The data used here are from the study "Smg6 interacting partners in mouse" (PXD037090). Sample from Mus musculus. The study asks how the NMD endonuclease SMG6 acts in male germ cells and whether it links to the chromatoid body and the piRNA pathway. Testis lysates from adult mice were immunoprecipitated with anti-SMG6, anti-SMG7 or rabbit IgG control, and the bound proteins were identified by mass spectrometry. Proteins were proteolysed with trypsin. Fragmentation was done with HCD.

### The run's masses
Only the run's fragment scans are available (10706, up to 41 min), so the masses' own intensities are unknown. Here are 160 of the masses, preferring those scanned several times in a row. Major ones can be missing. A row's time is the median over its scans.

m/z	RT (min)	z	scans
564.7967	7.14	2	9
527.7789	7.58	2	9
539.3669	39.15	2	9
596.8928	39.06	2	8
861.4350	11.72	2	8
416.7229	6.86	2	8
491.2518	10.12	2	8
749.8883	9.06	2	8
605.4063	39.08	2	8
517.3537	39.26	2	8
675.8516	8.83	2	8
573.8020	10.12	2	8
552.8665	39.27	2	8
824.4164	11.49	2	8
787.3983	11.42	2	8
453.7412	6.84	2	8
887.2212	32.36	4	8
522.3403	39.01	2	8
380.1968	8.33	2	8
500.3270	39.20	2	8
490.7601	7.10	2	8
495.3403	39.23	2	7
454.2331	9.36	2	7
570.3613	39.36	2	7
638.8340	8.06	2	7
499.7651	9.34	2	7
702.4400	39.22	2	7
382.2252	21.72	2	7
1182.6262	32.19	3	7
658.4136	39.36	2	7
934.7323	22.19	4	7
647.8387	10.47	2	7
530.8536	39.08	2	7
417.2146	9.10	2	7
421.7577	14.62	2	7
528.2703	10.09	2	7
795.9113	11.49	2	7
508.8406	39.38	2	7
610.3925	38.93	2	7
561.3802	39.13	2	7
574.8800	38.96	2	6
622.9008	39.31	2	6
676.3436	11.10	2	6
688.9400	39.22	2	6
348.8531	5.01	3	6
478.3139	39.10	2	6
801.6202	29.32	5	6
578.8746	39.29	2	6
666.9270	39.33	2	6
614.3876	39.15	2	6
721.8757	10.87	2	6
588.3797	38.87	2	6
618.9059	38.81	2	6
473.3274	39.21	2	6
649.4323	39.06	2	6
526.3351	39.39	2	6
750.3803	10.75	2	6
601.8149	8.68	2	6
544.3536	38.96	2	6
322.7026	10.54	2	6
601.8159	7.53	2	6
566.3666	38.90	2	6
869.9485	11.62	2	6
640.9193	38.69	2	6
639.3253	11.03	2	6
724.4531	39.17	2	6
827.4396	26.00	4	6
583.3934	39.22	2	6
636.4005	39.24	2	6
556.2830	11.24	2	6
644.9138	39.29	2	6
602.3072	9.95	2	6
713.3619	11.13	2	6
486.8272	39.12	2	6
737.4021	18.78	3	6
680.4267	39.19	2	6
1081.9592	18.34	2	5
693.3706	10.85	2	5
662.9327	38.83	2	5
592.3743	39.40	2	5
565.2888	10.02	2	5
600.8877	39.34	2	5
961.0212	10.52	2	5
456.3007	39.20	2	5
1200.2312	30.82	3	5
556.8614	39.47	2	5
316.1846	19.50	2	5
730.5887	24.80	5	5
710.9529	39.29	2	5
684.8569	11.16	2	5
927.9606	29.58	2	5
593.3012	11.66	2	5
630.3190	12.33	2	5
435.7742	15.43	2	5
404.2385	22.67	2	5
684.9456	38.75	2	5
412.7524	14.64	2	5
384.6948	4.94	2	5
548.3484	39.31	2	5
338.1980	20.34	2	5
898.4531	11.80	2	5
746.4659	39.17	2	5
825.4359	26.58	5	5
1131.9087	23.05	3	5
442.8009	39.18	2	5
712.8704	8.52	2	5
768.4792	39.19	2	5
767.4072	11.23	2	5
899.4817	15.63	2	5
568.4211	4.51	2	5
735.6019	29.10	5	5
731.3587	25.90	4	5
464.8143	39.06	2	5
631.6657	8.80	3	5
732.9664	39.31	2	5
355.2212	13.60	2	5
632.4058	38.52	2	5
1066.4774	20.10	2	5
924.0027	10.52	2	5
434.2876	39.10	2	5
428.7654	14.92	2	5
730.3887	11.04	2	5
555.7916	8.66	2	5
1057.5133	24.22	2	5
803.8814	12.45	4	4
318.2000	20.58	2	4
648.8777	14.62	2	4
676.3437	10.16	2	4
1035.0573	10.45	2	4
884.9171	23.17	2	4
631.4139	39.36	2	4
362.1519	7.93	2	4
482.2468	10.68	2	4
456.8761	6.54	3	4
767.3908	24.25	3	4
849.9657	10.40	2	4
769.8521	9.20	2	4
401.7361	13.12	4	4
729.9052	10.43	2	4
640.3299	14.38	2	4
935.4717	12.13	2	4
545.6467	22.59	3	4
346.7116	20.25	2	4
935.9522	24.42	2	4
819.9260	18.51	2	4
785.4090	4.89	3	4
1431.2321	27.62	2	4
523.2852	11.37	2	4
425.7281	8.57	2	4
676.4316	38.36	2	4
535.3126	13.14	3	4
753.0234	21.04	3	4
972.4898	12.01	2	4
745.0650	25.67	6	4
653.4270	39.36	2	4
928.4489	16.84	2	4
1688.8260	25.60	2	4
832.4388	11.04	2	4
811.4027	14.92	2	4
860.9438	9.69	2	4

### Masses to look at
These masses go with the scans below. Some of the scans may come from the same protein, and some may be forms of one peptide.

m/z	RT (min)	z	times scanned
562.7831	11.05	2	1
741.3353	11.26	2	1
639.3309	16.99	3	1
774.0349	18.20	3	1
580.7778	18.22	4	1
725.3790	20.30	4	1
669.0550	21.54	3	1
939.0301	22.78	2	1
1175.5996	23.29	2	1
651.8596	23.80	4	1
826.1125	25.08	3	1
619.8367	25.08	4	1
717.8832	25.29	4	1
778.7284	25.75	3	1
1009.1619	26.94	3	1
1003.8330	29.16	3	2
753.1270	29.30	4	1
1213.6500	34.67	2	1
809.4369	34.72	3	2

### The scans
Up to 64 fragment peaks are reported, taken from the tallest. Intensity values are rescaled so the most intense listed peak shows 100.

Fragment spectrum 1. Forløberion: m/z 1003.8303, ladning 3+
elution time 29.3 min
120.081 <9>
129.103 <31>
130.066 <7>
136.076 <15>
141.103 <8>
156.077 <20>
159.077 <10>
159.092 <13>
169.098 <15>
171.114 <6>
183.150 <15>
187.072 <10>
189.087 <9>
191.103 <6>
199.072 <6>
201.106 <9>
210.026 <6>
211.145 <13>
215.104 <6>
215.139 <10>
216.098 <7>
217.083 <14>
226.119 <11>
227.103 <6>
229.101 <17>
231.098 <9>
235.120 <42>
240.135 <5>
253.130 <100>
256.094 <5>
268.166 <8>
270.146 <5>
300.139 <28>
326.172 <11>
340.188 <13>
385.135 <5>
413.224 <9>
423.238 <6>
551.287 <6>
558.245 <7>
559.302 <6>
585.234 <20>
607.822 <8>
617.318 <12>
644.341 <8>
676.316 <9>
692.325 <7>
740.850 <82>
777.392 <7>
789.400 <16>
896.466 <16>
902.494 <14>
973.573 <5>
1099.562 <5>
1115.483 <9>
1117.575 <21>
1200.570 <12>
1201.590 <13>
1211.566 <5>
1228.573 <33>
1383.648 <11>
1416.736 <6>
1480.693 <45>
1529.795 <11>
Top hit: IGMMDKLLSQPMALPPC[Carbamidomethyl]TEPTFQGLPH (prob. 99%)
Peak assignments:
F immonium	120.081
y1+	156.077
b2+	171.114
internal LP-CO	183.150
internal PM-CO	201.106
internal LP	211.145
internal SQ	216.098
internal QP	226.119
internal EP	227.103
internal PM	229.101
internal TE	231.098
y2-H2O+	235.120
y2+	253.130
internal GLP	268.166
internal PMA	300.139
internal PMAL	413.224
y4+	423.238
y5+	551.287
b10++	559.302
internal PPC[Carbamidomethyl]TE	585.234
b11++	607.822
internal PTFQGL	644.341
b6+	676.316
y12++	692.325
y13++	740.850
b7+	789.400
y8+	896.466
b8+	902.494
b10-H2O+	1099.562
b10+	1117.575
y12+	1383.648
y13+	1480.693
b14+	1529.795

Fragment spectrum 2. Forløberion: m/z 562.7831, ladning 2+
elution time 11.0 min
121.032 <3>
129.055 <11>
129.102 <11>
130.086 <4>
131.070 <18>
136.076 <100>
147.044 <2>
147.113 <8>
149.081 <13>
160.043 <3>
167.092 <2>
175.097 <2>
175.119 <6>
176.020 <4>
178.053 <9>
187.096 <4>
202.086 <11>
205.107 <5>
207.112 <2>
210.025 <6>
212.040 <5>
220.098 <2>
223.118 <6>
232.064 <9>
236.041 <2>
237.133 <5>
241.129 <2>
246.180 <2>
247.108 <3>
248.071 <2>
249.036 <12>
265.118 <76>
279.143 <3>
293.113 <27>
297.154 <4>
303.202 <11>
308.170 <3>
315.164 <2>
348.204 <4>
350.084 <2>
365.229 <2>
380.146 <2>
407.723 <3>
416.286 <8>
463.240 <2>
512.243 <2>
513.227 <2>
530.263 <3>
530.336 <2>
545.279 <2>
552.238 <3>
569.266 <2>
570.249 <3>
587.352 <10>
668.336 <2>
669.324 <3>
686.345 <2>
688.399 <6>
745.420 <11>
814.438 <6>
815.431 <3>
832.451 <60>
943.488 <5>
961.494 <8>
Top hit: YESGTGNLGVK (prob. 99%)
Peak assignments:
y1-H2O+	129.102
y1-NH3+	130.086
Y immonium	136.076
y1+	147.113
y2+	246.180
a2+	265.118
b2+	293.113
y3+	303.202
b3+	380.146
y9-H2O++	407.723
y4+	416.286
y6+	587.352
y7+	688.399
y8+	745.420
y9-H2O+	814.438
y9-NH3+	815.431
y9+	832.451
y10-H2O+	943.488
y10+	961.494

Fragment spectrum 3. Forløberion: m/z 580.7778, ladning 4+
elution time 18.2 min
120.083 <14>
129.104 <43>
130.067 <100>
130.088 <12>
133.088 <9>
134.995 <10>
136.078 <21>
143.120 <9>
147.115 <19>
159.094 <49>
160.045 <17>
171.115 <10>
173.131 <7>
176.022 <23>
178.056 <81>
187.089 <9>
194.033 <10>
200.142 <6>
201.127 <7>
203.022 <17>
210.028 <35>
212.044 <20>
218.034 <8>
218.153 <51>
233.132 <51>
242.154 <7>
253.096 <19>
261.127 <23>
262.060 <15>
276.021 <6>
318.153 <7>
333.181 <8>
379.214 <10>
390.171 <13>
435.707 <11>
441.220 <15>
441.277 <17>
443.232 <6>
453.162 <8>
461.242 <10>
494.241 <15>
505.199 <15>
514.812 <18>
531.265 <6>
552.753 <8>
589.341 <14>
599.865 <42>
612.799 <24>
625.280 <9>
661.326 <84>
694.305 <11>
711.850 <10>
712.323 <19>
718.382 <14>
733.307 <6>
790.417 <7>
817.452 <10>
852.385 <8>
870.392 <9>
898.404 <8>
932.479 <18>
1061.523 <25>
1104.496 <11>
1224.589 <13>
Top hit: LQHDMSWTPYEDVEKQDAK (prob. 90%)
Peak assignments:
y1-H2O+	129.104
y1-NH3+	130.088
Y immonium	136.078
y1+	147.115
W immonium	159.094
y2-H2O+	200.142
y2-NH3+	201.127
y2+	218.153
b2+	242.154
y3+	333.181
b3+	379.214
internal PYE	390.171
y11+++	441.220
y4-H2O+	443.232
y4+	461.242
b4+	494.241
internal PYED	505.199
y9++	531.265
y5+	589.341
y10++	612.799
b5+	625.280
y11++	661.326
b6-H2O+	694.305
y12++	711.850
b6+	712.323
y6+	718.382
y7+	817.452
b7+	898.404
y8+	932.479
y9+	1061.523
y10+	1224.589

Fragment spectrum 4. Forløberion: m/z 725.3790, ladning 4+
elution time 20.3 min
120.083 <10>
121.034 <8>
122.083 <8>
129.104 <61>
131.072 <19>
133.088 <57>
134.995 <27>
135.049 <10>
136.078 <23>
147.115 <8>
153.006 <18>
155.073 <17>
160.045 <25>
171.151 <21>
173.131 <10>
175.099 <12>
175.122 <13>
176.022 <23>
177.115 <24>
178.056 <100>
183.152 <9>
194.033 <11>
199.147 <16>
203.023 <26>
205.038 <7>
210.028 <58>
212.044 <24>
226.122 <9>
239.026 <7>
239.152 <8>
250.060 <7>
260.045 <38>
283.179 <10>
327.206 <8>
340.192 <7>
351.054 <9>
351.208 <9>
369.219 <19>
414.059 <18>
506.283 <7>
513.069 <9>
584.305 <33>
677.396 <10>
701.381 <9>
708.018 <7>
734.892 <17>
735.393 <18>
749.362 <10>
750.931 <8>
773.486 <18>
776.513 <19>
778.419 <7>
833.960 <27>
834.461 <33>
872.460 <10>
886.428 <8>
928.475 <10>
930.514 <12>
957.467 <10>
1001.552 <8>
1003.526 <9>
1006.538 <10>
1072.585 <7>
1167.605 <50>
Top hit: IKALEEDEPQGGEVSLEAAGDNLVEKR as its M+2 isotope (prob. 85%)
Peak assignments:
y1+	175.122
y13++	701.381
y17++	872.460
b8+	928.475
y8+	930.514
y9+	1001.552
y10+	1072.585

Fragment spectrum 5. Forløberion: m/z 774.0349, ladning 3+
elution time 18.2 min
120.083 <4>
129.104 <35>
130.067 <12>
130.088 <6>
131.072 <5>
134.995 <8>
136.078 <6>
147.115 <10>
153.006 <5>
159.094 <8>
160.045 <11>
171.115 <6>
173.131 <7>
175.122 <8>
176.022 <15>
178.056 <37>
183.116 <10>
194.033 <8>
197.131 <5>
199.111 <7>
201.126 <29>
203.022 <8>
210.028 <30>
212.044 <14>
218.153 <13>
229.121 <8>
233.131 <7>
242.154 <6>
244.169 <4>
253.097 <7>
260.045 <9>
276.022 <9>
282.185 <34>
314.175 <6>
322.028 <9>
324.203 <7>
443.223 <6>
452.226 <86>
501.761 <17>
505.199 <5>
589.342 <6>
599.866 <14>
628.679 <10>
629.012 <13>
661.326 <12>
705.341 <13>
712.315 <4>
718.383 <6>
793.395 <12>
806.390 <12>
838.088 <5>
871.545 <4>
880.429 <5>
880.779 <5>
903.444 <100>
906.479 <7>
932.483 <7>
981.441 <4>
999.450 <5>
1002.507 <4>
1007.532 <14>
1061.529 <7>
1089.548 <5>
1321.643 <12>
The same neutral mass as scan 3, in a different charge state and at about the same time. Recurring here: that scan's b6+, y1+, y2+, y5+, y6+, y8+, y9+ and y11++.
Top hit: LQHDMSWTPYEDVEKQDAK (prob. 90%)
Peak assignments:
y1-H2O+	129.104
y1-NH3+	130.088
Y immonium	136.078
y1+	147.115
W immonium	159.094
y2-NH3+	201.126
y2+	218.153
b2+	242.154
y5+	589.342
y11++	661.326
b6+	712.315
y6+	718.383
y8+	932.483
b8-H2O+	981.441
b8+	999.450
y9+	1061.529
y11+	1321.643

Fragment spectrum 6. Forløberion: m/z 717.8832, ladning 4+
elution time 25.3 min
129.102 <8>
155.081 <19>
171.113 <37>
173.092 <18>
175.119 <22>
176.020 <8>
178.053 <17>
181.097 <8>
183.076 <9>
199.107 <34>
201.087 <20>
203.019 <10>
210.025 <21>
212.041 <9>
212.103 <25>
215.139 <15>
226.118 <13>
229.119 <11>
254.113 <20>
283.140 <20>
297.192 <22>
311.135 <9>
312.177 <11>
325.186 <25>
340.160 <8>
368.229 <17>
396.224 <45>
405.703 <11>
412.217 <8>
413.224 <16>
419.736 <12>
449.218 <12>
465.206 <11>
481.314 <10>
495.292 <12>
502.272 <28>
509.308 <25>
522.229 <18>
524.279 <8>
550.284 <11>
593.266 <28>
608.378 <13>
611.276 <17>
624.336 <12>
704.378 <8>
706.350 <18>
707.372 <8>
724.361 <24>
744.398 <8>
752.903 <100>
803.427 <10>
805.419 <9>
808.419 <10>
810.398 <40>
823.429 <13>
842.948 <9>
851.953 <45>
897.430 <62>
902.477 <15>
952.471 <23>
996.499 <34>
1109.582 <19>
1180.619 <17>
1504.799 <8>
Top hit: EAAGPGGALVELTPTPGGLALVSPYHTHR (prob. 99%)
Peak assignments:
internal GP	155.081
internal GL	171.113
a2+	173.092
y1+	175.119
internal TP-H2O	181.097
b2-H2O+	183.076
internal TP	199.107
b2+	201.087
internal GPG	212.103
internal LT	215.139
internal AGP	226.118
internal VE	229.119
b3-H2O+	254.113
internal AGPG	283.140
b4-H2O+	311.135
y2+	312.177
internal PGGL	325.186
internal PGGAL	396.224
y6++	405.703
y3+	413.224
y7++	449.218
b6-H2O+	465.206
internal PGGALV	495.292
y14+++	502.272
internal PGGLAL	509.308
b7-H2O+	522.229
y4+	550.284
b8-H2O+	593.266
b8+	611.276
y13++	704.378
b9-H2O+	706.350
b9+	724.361
y14++	752.903
y15++	803.427
b10-H2O+	805.419
y6+	810.398
b10+	823.429
y16-H2O++	842.948
y16++	851.953
y7+	897.430
y17++	902.477
b11+	952.471
y8+	996.499
y9+	1109.582
y10+	1180.619
y14+	1504.799

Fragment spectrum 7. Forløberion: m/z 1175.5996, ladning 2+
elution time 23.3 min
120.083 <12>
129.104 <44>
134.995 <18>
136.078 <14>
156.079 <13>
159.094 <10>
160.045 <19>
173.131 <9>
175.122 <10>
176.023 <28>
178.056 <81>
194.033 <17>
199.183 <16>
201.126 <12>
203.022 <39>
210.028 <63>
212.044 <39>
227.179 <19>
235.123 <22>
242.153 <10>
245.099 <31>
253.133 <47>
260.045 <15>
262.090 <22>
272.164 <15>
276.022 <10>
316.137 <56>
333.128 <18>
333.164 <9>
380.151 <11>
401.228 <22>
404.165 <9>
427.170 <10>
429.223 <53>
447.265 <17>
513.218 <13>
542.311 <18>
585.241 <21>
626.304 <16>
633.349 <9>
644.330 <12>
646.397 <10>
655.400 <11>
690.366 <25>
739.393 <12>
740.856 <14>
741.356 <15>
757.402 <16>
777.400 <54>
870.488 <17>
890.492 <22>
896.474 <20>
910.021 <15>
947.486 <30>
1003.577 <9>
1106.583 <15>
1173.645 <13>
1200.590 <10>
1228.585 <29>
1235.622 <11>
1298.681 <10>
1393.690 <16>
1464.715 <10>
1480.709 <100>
Against scan 1, this peptide measures about 659.28 Da lighter. Shared peaks include scan 1's y1+, y2+, y8+, y13+ and y13++.
Top hit: LLSQPM[Oxidation]ALPPC[Carbamidomethyl]TEPTFQGLPH (prob. 90%)
Peak assignments:
F immonium	120.083
y1+	156.079
a2+	199.183
b2+	227.179
y2-H2O+	235.123
y2+	253.133
internal PM[Oxidation]A	316.137
internal PM[Oxidation]AL	429.223
internal PPC[Carbamidomethyl]TE	585.241
b7-H2O+	739.393
y13++	740.856
y13++ isotope	741.356
b7+	757.402
b8+	870.488
y8+	896.474
y13+	1480.709

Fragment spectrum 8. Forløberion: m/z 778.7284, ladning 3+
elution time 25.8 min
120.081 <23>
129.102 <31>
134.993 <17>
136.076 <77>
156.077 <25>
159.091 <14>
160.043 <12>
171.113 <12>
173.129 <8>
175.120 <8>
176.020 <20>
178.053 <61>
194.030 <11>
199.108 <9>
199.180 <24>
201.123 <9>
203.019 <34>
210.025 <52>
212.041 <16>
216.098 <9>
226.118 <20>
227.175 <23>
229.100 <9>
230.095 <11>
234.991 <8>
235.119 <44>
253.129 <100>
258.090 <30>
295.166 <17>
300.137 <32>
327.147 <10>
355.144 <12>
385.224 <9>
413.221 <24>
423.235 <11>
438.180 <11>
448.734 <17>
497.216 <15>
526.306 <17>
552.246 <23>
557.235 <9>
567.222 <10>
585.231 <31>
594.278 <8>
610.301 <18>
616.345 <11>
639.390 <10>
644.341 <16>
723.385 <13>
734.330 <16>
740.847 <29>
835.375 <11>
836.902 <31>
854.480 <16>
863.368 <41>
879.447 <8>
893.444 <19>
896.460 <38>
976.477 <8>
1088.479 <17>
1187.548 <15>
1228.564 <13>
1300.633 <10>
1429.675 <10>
Against scan 7, the neutral mass is about 16.02 Da lighter. The peaks in common include that scan's b2+, y1+, y2+, y8+ and y13++. Shifted by that mass: that scan's b8+ to 854.480.
Top hit: LLSQPMALPPC[Carbamidomethyl]TEPTFQGLPH (prob. 90%)
Peak assignments:
F immonium	120.081
y1+	156.077
a2+	199.180
b2+	227.175
y2-H2O+	235.119
y2+	253.129
internal PMA	300.137
internal PPC[Carbamidomethyl]	355.144
internal PMAL	413.221
y4+	423.235
y8++	448.734
internal PPC[Carbamidomethyl]TE	585.231
internal PTFQGL	644.341
b7-H2O+	723.385
y13++	740.847
b8+	854.480
y8+	896.460

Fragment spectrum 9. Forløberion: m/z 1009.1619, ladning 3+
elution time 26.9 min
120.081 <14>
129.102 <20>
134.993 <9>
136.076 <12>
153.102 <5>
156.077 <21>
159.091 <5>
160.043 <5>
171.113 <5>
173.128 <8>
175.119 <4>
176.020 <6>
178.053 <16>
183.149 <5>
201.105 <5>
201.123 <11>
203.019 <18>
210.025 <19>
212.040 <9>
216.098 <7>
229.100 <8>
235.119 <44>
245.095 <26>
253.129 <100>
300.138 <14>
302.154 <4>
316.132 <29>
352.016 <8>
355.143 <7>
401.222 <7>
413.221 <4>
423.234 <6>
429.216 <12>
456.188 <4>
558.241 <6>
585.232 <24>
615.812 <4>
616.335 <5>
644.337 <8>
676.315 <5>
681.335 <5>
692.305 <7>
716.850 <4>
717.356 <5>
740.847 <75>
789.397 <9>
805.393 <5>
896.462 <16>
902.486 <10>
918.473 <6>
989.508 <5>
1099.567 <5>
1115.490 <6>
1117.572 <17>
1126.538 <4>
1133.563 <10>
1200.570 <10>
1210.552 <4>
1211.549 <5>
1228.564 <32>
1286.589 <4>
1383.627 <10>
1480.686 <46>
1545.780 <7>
Compared with scan 1, this peptide measures about 15.99 Da heavier. Shared peaks include scan 1's b10+, y1+, y2+, y4+, y8+, y12+, y13+ and y13++. Moved by the same mass: that scan's b14+ to 1545.780.
Top hit: IGMMDKLLSQPM[Oxidation]ALPPC[Carbamidomethyl]TEPTFQGLPH (prob. 98%)
Peak assignments:
F immonium	120.081
b2-H2O+	153.102
y1+	156.077
b2+	171.113
internal LS-CO	173.128
internal LS	201.123
internal SQ	216.098
y2-H2O+	235.119
internal PM[Oxidation]	245.095
y2+	253.129
b3+	302.154
internal PM[Oxidation]A	316.132
internal PPC[Carbamidomethyl]	355.143
y4+	423.234
internal PM[Oxidation]AL	429.216
internal PPC[Carbamidomethyl]T	456.188
internal PPC[Carbamidomethyl]TE	585.232
internal PTFQGL	644.337
b6+	676.315
b12++	681.335
b13++	716.850
b13++ isotope	717.356
y13++	740.847
b7+	789.397
y8+	896.462
b8+	902.486
b9+	989.508
b10-H2O+	1099.567
b10+	1117.572
y11+	1286.589
y12+	1383.627
y13+	1480.686
b14+	1545.780

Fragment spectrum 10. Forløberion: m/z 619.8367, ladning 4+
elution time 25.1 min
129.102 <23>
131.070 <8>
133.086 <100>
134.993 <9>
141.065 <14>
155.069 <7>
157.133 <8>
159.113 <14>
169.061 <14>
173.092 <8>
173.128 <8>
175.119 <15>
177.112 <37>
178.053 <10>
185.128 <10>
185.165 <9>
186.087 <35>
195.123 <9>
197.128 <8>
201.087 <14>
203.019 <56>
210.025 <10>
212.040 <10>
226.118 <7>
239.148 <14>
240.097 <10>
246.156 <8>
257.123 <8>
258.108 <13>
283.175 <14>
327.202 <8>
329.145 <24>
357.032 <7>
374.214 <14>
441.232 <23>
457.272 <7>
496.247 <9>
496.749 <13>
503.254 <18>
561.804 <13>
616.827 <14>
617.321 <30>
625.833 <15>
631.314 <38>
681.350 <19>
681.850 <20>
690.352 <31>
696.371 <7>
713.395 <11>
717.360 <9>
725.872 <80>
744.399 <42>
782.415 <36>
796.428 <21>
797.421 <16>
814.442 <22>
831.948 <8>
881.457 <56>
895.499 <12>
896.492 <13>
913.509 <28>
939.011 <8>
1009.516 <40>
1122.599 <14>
Top hit: ANATNKLTVIAEQIQHLQEQAR (prob. 99%)
Peak assignments:
internal IA-CO	157.133
b2-NH3+	169.061
internal AT	173.092
y1+	175.119
internal IA	185.128
b2+	186.087
internal AE	201.087
b3-NH3+	240.097
y2+	246.156
b3+	257.123
internal EQ	258.108
internal AEQ	329.145
y3+	374.214
y7++	441.232
y8-NH3++	496.749
y4+	503.254
y9++	561.804
y10-H2O++	616.827
y10-NH3++	617.321
y10++	625.833
y5+	631.314
y11-H2O++	681.350
y11-H2O++ isotope	681.850
y11++	690.352
b7-NH3+	696.371
b7+	713.395
y12-NH3++	717.360
y12++	725.872
y6+	744.399
y13++	782.415
b8-H2O+	796.428
b8-NH3+	797.421
b8+	814.442
y14++	831.948
y7+	881.457
b9-H2O+	895.499
b9+	913.509
y16++	939.011
y8+	1009.516
y9+	1122.599

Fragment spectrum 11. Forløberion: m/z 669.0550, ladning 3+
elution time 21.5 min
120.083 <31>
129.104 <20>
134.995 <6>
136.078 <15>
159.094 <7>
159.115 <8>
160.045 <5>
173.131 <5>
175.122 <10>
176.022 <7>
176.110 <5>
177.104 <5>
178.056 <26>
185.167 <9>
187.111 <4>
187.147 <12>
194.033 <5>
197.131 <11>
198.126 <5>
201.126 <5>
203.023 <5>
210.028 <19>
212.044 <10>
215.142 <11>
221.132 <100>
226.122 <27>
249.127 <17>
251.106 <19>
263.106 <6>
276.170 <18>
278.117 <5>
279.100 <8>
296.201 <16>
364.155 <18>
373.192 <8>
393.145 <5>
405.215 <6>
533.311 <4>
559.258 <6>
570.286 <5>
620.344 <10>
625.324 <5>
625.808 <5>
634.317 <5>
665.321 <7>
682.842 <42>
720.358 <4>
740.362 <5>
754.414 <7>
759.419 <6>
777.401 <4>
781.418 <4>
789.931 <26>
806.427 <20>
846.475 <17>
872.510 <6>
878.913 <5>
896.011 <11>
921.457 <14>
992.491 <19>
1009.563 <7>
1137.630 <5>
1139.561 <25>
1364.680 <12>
Top hit: LTVIAEQIQHLQEQARK (prob. 90%)
Peak assignments:
y1-H2O+	129.104
a2+	187.147
b2-H2O+	197.131
b2+	215.142
b3-H2O+	296.201
y12++	754.414
y6+	759.419
y13-NH3++	781.418
y13++	789.931
y14++	846.475
y7+	872.510
y15++	896.011
y8+	1009.563
y9+	1137.630
Likely co-fragmented peptide: TFDYNPQFADWSKETR, charge 3, m/z 668.99; its peaks: y1+ 175.122, b2+ 249.127, y2+ 276.170, b3+ 364.155, y3+ 405.215, y4+ 533.311, y5+ 620.344, y6+ 806.427, y7+ 921.457, y8+ 992.491, y9+ 1139.561, y11+ 1364.680

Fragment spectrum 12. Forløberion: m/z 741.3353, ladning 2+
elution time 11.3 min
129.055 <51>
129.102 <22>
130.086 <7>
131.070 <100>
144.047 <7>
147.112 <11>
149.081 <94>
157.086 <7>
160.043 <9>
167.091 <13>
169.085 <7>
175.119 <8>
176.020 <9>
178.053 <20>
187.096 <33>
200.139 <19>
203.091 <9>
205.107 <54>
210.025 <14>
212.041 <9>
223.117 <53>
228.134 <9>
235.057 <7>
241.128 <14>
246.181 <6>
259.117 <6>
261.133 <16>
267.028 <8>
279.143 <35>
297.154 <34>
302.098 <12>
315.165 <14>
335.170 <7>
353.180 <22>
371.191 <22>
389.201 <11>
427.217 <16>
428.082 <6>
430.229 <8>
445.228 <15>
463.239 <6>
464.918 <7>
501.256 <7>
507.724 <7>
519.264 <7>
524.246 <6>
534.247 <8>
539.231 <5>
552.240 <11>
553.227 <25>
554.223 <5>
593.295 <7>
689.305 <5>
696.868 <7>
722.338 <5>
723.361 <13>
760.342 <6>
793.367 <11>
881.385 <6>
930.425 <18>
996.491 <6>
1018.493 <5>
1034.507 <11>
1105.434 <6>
Top hit: DADLHHAAC[Carbamidomethyl]NMVK (prob. 90%)
Peak assignments:
y1-H2O+	129.102
y1-NH3+	130.086
y1+	147.112
y2+	246.181
b3+	302.098
a5+	524.246
y9++	534.247
b5+	552.240
b10++	553.227
b6+	689.305
y6+	722.338
b7+	760.342
y7+	793.367
y8+	930.425

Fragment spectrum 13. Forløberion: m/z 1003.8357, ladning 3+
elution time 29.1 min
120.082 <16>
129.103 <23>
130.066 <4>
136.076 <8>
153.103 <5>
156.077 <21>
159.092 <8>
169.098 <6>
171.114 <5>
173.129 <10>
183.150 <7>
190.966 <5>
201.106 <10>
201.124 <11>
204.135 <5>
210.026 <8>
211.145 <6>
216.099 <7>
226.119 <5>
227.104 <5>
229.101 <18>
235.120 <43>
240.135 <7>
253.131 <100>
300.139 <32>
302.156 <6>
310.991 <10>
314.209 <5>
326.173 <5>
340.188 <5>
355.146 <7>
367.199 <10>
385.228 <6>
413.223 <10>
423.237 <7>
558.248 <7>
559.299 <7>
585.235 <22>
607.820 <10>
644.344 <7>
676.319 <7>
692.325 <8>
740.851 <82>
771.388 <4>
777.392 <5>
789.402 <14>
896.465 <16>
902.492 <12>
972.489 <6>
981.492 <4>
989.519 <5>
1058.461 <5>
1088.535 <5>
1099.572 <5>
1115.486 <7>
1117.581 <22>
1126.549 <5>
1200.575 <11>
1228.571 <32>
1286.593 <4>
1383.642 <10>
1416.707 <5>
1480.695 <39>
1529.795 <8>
The same precursor as scan 1 and at about the same time. Shared peaks include scan 1's y1+, y2+, y4+, y8+, y12+, y12++, y13+ and y13++.
Top hit: IGMMDKLLSQPMALPPC[Carbamidomethyl]TEPTFQGLPH (prob. 99%)
Peak assignments:
F immonium	120.082
b2-H2O+	153.103
y1+	156.077
b2+	171.114
internal LS-CO	173.129
internal LP-CO	183.150
internal PM-CO	201.106
internal LS	201.124
internal LP	211.145
internal SQ	216.099
internal QP	226.119
internal EP	227.104
internal PM	229.101
y2-H2O+	235.120
y2+	253.131
internal PMA	300.139
b3+	302.156
internal LLS	314.209
internal PPC[Carbamidomethyl]	355.146
internal PMAL	413.223
y4+	423.237
b10++	559.299
internal PPC[Carbamidomethyl]TE	585.235
b11++	607.820
internal PTFQGL	644.344
b6+	676.319
y12++	692.325
y13++	740.851
b7-H2O+	771.388
b7+	789.402
y8+	896.465
b8+	902.492
b9-NH3+	972.489
b9+	989.519
b10-H2O+	1099.572
b10+	1117.581
y10+	1126.549
y11+	1286.593
y12+	1383.642
b13+	1416.707
y13+	1480.695
b14+	1529.795

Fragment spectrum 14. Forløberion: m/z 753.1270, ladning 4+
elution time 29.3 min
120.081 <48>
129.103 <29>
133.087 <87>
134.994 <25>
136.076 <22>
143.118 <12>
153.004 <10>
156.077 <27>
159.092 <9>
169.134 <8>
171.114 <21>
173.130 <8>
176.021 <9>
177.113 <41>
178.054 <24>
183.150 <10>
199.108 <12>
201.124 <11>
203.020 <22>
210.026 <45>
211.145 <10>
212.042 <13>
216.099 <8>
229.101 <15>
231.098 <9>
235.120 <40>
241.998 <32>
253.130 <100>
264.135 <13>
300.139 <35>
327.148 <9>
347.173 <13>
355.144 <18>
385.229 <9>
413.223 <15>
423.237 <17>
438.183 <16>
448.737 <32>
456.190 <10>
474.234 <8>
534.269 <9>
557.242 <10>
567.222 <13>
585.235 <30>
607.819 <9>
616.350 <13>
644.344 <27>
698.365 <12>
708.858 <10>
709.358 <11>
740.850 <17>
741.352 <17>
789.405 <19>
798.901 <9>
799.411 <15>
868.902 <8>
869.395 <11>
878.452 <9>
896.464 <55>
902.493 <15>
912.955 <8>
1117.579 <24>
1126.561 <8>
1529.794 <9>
The same neutral mass as scan 13, in a different charge state and at about the same time. Recurring here: that scan's b11++, b14+, y1+, y2+, y4+, y8+, y10+ and y13++.
Top hit: IGMMDKLLSQPMALPPC[Carbamidomethyl]TEPTFQGLPH (prob. 99%)
Peak assignments:
F immonium	120.081
a2+	143.118
y1+	156.077
b2+	171.114
y2-H2O+	235.120
y2+	253.130
internal PMA	300.139
internal PPC[Carbamidomethyl]	355.144
internal PMAL	413.223
y4+	423.237
y8++	448.737
internal PPC[Carbamidomethyl]T	456.190
internal PTFQ	474.234
y5-NH3+	534.269
internal PPC[Carbamidomethyl]TE	585.235
b11++	607.819
internal PTFQGL	644.344
y6+	698.365
b13++	708.858
b13++ isotope	709.358
y13++	740.850
y13++ isotope	741.352
b7+	789.405
y7+	799.411
y8-H2O+	878.452
y8+	896.464
b8+	902.493
b10+	1117.579
y10+	1126.561
b14+	1529.794

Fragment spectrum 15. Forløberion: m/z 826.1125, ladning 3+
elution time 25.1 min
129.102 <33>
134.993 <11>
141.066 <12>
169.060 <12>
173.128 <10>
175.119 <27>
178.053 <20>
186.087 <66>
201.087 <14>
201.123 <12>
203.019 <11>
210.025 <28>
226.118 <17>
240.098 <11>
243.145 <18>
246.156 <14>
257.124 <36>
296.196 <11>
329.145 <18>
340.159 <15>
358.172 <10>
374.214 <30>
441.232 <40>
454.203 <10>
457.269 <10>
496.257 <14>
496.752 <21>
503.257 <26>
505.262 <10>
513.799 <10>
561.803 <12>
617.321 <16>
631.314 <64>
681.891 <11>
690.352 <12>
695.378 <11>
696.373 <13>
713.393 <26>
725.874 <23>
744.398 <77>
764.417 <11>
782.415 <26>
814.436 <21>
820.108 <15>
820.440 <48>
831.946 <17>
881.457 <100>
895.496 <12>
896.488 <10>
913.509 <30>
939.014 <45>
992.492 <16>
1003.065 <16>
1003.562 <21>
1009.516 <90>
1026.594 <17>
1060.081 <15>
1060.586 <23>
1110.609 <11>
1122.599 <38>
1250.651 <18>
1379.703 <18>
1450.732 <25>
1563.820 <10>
The same neutral mass as scan 10, in a different charge state and at about the same time. Shared peaks include that scan's y8+, y9+, y9++, y11++, y12++, y13++, y14++ and y16++.
Top hit: ANATNKLTVIAEQIQHLQEQAR (prob. 99%)
Peak assignments:
b2-NH3+	169.060
internal TV-CO	173.128
y1+	175.119
b2+	186.087
internal AE	201.087
internal TV	201.123
b3-NH3+	240.098
internal NK	243.145
y2+	246.156
b3+	257.124
internal AEQ	329.145
b4-H2O+	340.159
b4+	358.172
y3+	374.214
y7++	441.232
b5-H2O+	454.203
y8-H2O++	496.257
y8-NH3++	496.752
y4+	503.257
y8++	505.262
b10++	513.799
y9++	561.803
y10-NH3++	617.321
y5+	631.314
y11++	690.352
b7-H2O+	695.378
b7-NH3+	696.373
b7+	713.393
y12++	725.874
y6+	744.398
y20+++	764.417
y13++	782.415
b8+	814.436
precursor-H2O+++	820.108
precursor-NH3+++	820.440
y14++	831.946
y7+	881.457
b9-H2O+	895.496
b9-NH3+	896.488
b9+	913.509
y16++	939.014
y8-NH3+	992.492
y17++	1003.065
y17++ isotope	1003.562
y8+	1009.516
b10+	1026.594
y18++	1060.081
y18++ isotope	1060.586
y19++	1110.609
y9+	1122.599
y10+	1250.651
y11+	1379.703
y12+	1450.732
y13+	1563.820

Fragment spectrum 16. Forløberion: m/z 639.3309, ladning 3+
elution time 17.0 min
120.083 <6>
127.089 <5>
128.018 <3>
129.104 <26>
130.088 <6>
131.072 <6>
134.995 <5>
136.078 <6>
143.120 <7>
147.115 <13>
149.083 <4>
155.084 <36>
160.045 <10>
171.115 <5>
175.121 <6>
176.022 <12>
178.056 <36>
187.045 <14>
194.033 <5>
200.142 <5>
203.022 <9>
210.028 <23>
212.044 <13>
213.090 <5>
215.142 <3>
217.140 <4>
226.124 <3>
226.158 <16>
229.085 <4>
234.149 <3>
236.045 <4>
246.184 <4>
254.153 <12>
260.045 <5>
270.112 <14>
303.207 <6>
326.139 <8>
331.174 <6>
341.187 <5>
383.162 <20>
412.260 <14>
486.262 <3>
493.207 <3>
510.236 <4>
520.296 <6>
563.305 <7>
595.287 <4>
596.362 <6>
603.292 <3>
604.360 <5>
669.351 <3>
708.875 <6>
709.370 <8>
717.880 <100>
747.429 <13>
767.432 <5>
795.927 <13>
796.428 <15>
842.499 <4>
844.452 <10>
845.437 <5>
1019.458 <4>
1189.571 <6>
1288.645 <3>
Against scan 2, this peptide measures about 791.42 Da heavier. Shared peaks include that scan's y1+, y2+ and y3+.
Top hit: [Acetyl]-ADPGVPGRYESGTGNLGVK (prob. 90%)
Peak assignments:
y1-H2O+	129.104
y1-NH3+	130.088
Y immonium	136.078
y1+	147.115
b2+	229.085
y2+	246.184
internal PGV	254.153
internal DPG	270.112
y3+	303.207
b3+	326.139
b4+	383.162
y17+++	563.305
internal PGRYE	603.292
y13++	669.351
y14-H2O++	708.875
y14-NH3++	709.370
y14++	717.880
y16++	795.927
y16++ isotope	796.428
y17++	844.452

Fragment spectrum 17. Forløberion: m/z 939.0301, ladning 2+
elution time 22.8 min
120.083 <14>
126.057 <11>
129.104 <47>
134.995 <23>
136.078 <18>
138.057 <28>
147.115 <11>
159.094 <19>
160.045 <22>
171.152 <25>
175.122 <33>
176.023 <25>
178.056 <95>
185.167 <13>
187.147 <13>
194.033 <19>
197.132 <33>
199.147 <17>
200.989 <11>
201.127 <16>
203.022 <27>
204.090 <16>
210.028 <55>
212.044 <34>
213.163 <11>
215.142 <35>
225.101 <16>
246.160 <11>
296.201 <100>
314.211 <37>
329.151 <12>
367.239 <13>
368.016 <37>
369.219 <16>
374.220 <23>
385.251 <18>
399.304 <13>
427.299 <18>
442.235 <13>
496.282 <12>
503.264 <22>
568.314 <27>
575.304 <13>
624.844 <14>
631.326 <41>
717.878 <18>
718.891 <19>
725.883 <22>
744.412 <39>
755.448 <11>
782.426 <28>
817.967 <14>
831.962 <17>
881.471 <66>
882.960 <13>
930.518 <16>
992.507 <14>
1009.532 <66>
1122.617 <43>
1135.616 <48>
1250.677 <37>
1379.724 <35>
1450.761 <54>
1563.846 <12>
Against scan 11, the neutral mass is about 128.10 Da lighter. The peaks in common include that scan's b2+. Moved by the same mass, divided by the ion's charge: scan 11's y6+ to 631.326 (y5+ here), y7+ to 744.412 (y6+ here), y8+ to 881.471 (y7+ here), y9+ to 1009.532 (y8+ here), y13++ to 725.883 (y12++ here).
Top hit: LTVIAEQIQHLQEQAR (prob. 90%)
Peak assignments:
y1+	175.122
internal VI-CO	185.167
a2+	187.147
b2-H2O+	197.132
internal TV	201.127
internal VI	213.163
b2+	215.142
y2+	246.160
b3-H2O+	296.201
b3+	314.211
internal AEQ	329.151
y3+	374.220
internal TVIA	385.251
a4+	399.304
b4+	427.299
internal IAEQ	442.235
y4+	503.264
y5+	631.326
y12++	725.883
y6+	744.412
y13++	782.426
y14++	831.962
y7+	881.471
precursor-NH3++	930.518
y8-NH3+	992.507
y8+	1009.532
y9+	1122.617
y10+	1250.677
y11+	1379.724
y12+	1450.761
y13+	1563.846

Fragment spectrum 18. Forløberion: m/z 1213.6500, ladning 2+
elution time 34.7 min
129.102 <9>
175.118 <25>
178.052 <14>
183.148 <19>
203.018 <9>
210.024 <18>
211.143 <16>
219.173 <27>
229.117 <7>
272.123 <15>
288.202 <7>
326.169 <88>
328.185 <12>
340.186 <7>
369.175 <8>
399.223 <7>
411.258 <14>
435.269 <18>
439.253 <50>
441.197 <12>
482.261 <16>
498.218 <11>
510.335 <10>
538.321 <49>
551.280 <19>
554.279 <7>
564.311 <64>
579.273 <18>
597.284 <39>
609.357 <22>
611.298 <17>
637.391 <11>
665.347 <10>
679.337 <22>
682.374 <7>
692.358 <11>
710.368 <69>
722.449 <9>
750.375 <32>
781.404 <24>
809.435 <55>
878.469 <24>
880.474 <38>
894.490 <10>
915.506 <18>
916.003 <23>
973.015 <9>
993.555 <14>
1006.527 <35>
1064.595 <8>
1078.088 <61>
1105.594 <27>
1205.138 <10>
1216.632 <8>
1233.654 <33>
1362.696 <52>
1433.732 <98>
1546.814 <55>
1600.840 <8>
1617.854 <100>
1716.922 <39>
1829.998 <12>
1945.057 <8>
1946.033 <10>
Top hit: VGDPLDLVALAEQVQKADEFIR (prob. 99%)
Peak assignments:
a2+	129.102
y1+	175.118
internal PL-CO	183.148
internal PL	211.143
internal LD	229.117
b3+	272.123
y2+	288.202
internal DPL	326.169
internal DLV	328.185
b4+	369.175
internal DLVA	399.223
y3+	435.269
internal PLDL	439.253
internal DPLD	441.197
b5+	482.261
internal PLDLV	538.321
y4+	564.311
b6-H2O+	579.273
b6+	597.284
internal PLDLVA	609.357
y5+	679.337
a7+	682.374
b7-H2O+	692.358
b7+	710.368
y6+	750.375
b8+	809.435
y7+	878.469
b9+	880.474
y16++	915.506
y16++ isotope	916.003
y17++	973.015
b10+	993.555
y8+	1006.527
b11+	1064.595
y19++	1078.088
y9+	1105.594
precursor-NH3++	1205.138
y10-NH3+	1216.632
y10+	1233.654
y11+	1362.696
y12+	1433.732
y13+	1546.814
y14-NH3+	1600.840
y14+	1617.854
y15+	1716.922
y16+	1829.998

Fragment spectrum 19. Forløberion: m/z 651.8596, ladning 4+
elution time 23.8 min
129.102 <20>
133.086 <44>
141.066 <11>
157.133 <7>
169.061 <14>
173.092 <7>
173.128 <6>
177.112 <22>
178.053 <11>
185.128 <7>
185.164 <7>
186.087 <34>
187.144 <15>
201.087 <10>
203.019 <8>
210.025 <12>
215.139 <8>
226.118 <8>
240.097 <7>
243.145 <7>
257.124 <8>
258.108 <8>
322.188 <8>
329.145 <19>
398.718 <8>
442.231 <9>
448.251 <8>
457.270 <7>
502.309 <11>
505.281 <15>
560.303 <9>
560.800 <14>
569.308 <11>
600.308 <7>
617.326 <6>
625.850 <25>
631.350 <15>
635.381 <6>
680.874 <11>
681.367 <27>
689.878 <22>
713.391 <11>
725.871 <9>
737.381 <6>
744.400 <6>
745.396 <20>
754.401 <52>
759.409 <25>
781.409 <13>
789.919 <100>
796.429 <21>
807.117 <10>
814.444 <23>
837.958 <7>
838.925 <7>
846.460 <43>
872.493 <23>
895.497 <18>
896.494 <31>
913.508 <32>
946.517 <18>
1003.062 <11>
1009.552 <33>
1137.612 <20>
Compared with scan 10, this peptide measures about 128.09 Da heavier. Shared peaks include scan 10's b2+, b3+, b7+, b8+ and b9+. Moved by the same mass: that scan's y3+ to 502.309 (y4+ here), y4+ to 631.350 (y5+ here), y5+ to 759.409 (y6+ here), y6+ to 872.493 (y7+ here), y7+ to 1009.552 (y8+ here).
Top hit: ANATNKLTVIAEQIQHLQEQARK (prob. 99%)
Peak assignments:
y1-H2O+	129.102
internal IA-CO	157.133
b2-NH3+	169.061
internal AT	173.092
internal IA	185.128
b2+	186.087
internal LT-CO	187.144
internal AE	201.087
internal LT	215.139
b3-NH3+	240.097
y4-NH3++	243.145
b3+	257.124
internal EQ	258.108
internal AEQ	329.145
b8-H2O++	398.718
internal IAEQ	442.231
b9-H2O++	448.251
y4+	502.309
y8++	505.281
y9-H2O++	560.303
y9-NH3++	560.800
y9++	569.308
b6+	600.308
y10++	625.850
y5+	631.350
y11-H2O++	680.874
y11-NH3++	681.367
y11++	689.878
b7+	713.391
b20+++	744.400
y12-H2O++	745.396
y12++	754.401
y6+	759.409
y13-NH3++	781.409
y13++	789.919
b8-H2O+	796.429
y21+++	807.117
b8+	814.444
y14++	846.460
y7+	872.493
b9-H2O+	895.497
b9+	913.508
y16++	946.517
y17++	1003.062
y8+	1009.552
y9+	1137.612

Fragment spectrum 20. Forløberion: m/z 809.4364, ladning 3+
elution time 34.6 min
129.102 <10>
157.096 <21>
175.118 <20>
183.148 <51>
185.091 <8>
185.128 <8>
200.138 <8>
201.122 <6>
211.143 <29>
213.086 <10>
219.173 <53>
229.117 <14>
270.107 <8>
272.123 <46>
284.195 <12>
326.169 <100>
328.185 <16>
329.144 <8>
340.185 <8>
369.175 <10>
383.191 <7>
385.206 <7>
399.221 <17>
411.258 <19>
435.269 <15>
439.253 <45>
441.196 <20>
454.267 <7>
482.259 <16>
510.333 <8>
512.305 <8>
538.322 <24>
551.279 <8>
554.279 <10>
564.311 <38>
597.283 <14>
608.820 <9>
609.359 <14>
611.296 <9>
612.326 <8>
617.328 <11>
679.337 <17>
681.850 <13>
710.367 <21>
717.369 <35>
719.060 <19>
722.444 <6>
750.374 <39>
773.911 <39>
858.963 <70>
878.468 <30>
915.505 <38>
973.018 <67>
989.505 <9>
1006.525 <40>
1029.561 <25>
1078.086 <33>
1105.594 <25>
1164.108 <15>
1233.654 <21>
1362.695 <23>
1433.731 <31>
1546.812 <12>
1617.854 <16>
Same neutral mass as scan 18, in a different charge state and at about the same time. Shared peaks include scan 18's y10+, y11+, y12+, y13+, y14+, y16++, y17++ and y19++.
Top hit: VGDPLDLVALAEQVQKADEFIR (prob. 99%)
Peak assignments:
a2+	129.102
b2+	157.096
y1+	175.118
internal PL-CO	183.148
internal DP-CO	185.091
internal AL	185.128
internal KA	200.138
internal LD-CO	201.122
internal PL	211.143
internal DP	213.086
internal LD	229.117
internal GDP	270.107
b3+	272.123
internal LVA	284.195
internal DPL	326.169
internal DLV	328.185
internal AEQ	329.144
b4+	369.175
internal GDPL	383.191
internal ALAE	385.206
internal DLVA	399.221
y3+	435.269
internal PLDL	439.253
internal DPLD	441.196
a5+	454.267
b5+	482.259
internal PLDLV	538.322
y4+	564.311
b6+	597.283
y10-NH3++	608.820
internal PLDLVA	609.359
y10++	617.328
y5+	679.337
y11++	681.850
b7+	710.367
y12++	717.369
y19+++	719.060
y6+	750.374
y13++	773.911
y15++	858.963
y7+	878.468
y16++	915.505
y17++	973.018
y8-NH3+	989.505
y8+	1006.525
y18++	1029.561
y19++	1078.086
y9+	1105.594
y21++	1164.108
y10+	1233.654
y11+	1362.695
y12+	1433.731
y13+	1546.812
y14+	1617.854

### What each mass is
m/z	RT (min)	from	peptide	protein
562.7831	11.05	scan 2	YESGTGNLGVK	Uncharacterized protein C1orf50 homolog (Q5EBG8)
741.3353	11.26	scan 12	DADLHHAAC[Carbamidomethyl]NMVK	Uncharacterized protein C1orf50 homolog (Q5EBG8)
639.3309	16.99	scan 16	[Acetyl]-ADPGVPGRYESGTGNLGVK	Uncharacterized protein C1orf50 homolog (Q5EBG8)
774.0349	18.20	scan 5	LQHDMSWTPYEDVEKQDAK	Uncharacterized protein C1orf50 homolog (Q5EBG8)
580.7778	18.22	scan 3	LQHDMSWTPYEDVEKQDAK	Uncharacterized protein C1orf50 homolog (Q5EBG8)
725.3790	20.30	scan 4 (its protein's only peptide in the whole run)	IKALEEDEPQGGEVSLEAAGDNLVEKR as its M+2 isotope	Irgc (rests on one peptide)
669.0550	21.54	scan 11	LTVIAEQIQHLQEQARK	Uncharacterized protein C1orf50 homolog (Q5EBG8)
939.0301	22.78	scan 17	LTVIAEQIQHLQEQAR	Uncharacterized protein C1orf50 homolog (Q5EBG8)
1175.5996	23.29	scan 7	LLSQPM[Oxidation]ALPPC[Carbamidomethyl]TEPTFQGLPH	Uncharacterized protein C1orf50 homolog (Q5EBG8)
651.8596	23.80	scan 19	ANATNKLTVIAEQIQHLQEQARK	Uncharacterized protein C1orf50 homolog (Q5EBG8)
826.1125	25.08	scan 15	ANATNKLTVIAEQIQHLQEQAR	Uncharacterized protein C1orf50 homolog (Q5EBG8)
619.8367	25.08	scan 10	ANATNKLTVIAEQIQHLQEQAR	Uncharacterized protein C1orf50 homolog (Q5EBG8)
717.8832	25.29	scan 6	EAAGPGGALVELTPTPGGLALVSPYHTHR	Uncharacterized protein C1orf50 homolog (Q5EBG8)
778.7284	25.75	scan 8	LLSQPMALPPC[Carbamidomethyl]TEPTFQGLPH	Uncharacterized protein C1orf50 homolog (Q5EBG8)
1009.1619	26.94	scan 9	IGMMDKLLSQPM[Oxidation]ALPPC[Carbamidomethyl]TEPTFQGLPH	Uncharacterized protein C1orf50 homolog (Q5EBG8)
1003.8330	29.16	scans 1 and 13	IGMMDKLLSQPMALPPC[Carbamidomethyl]TEPTFQGLPH	Uncharacterized protein C1orf50 homolog (Q5EBG8)
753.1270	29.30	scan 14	IGMMDKLLSQPMALPPC[Carbamidomethyl]TEPTFQGLPH	Uncharacterized protein C1orf50 homolog (Q5EBG8)
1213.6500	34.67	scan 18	VGDPLDLVALAEQVQKADEFIR	Uncharacterized protein C1orf50 homolog (Q5EBG8)
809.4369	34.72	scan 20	VGDPLDLVALAEQVQKADEFIR	Uncharacterized protein C1orf50 homolog (Q5EBG8)

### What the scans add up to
- Scans 1, 2, 3, 5, 6, 7, 8, 9, 10, 11, 12, 13, 14, 15, 16, 17, 18, 19 and 20: 12 peptides of Uncharacterized protein C1orf50 homolog (Q5EBG8). These scans cover residues 2-94, 102-114 and 154-199 of its 199 residues.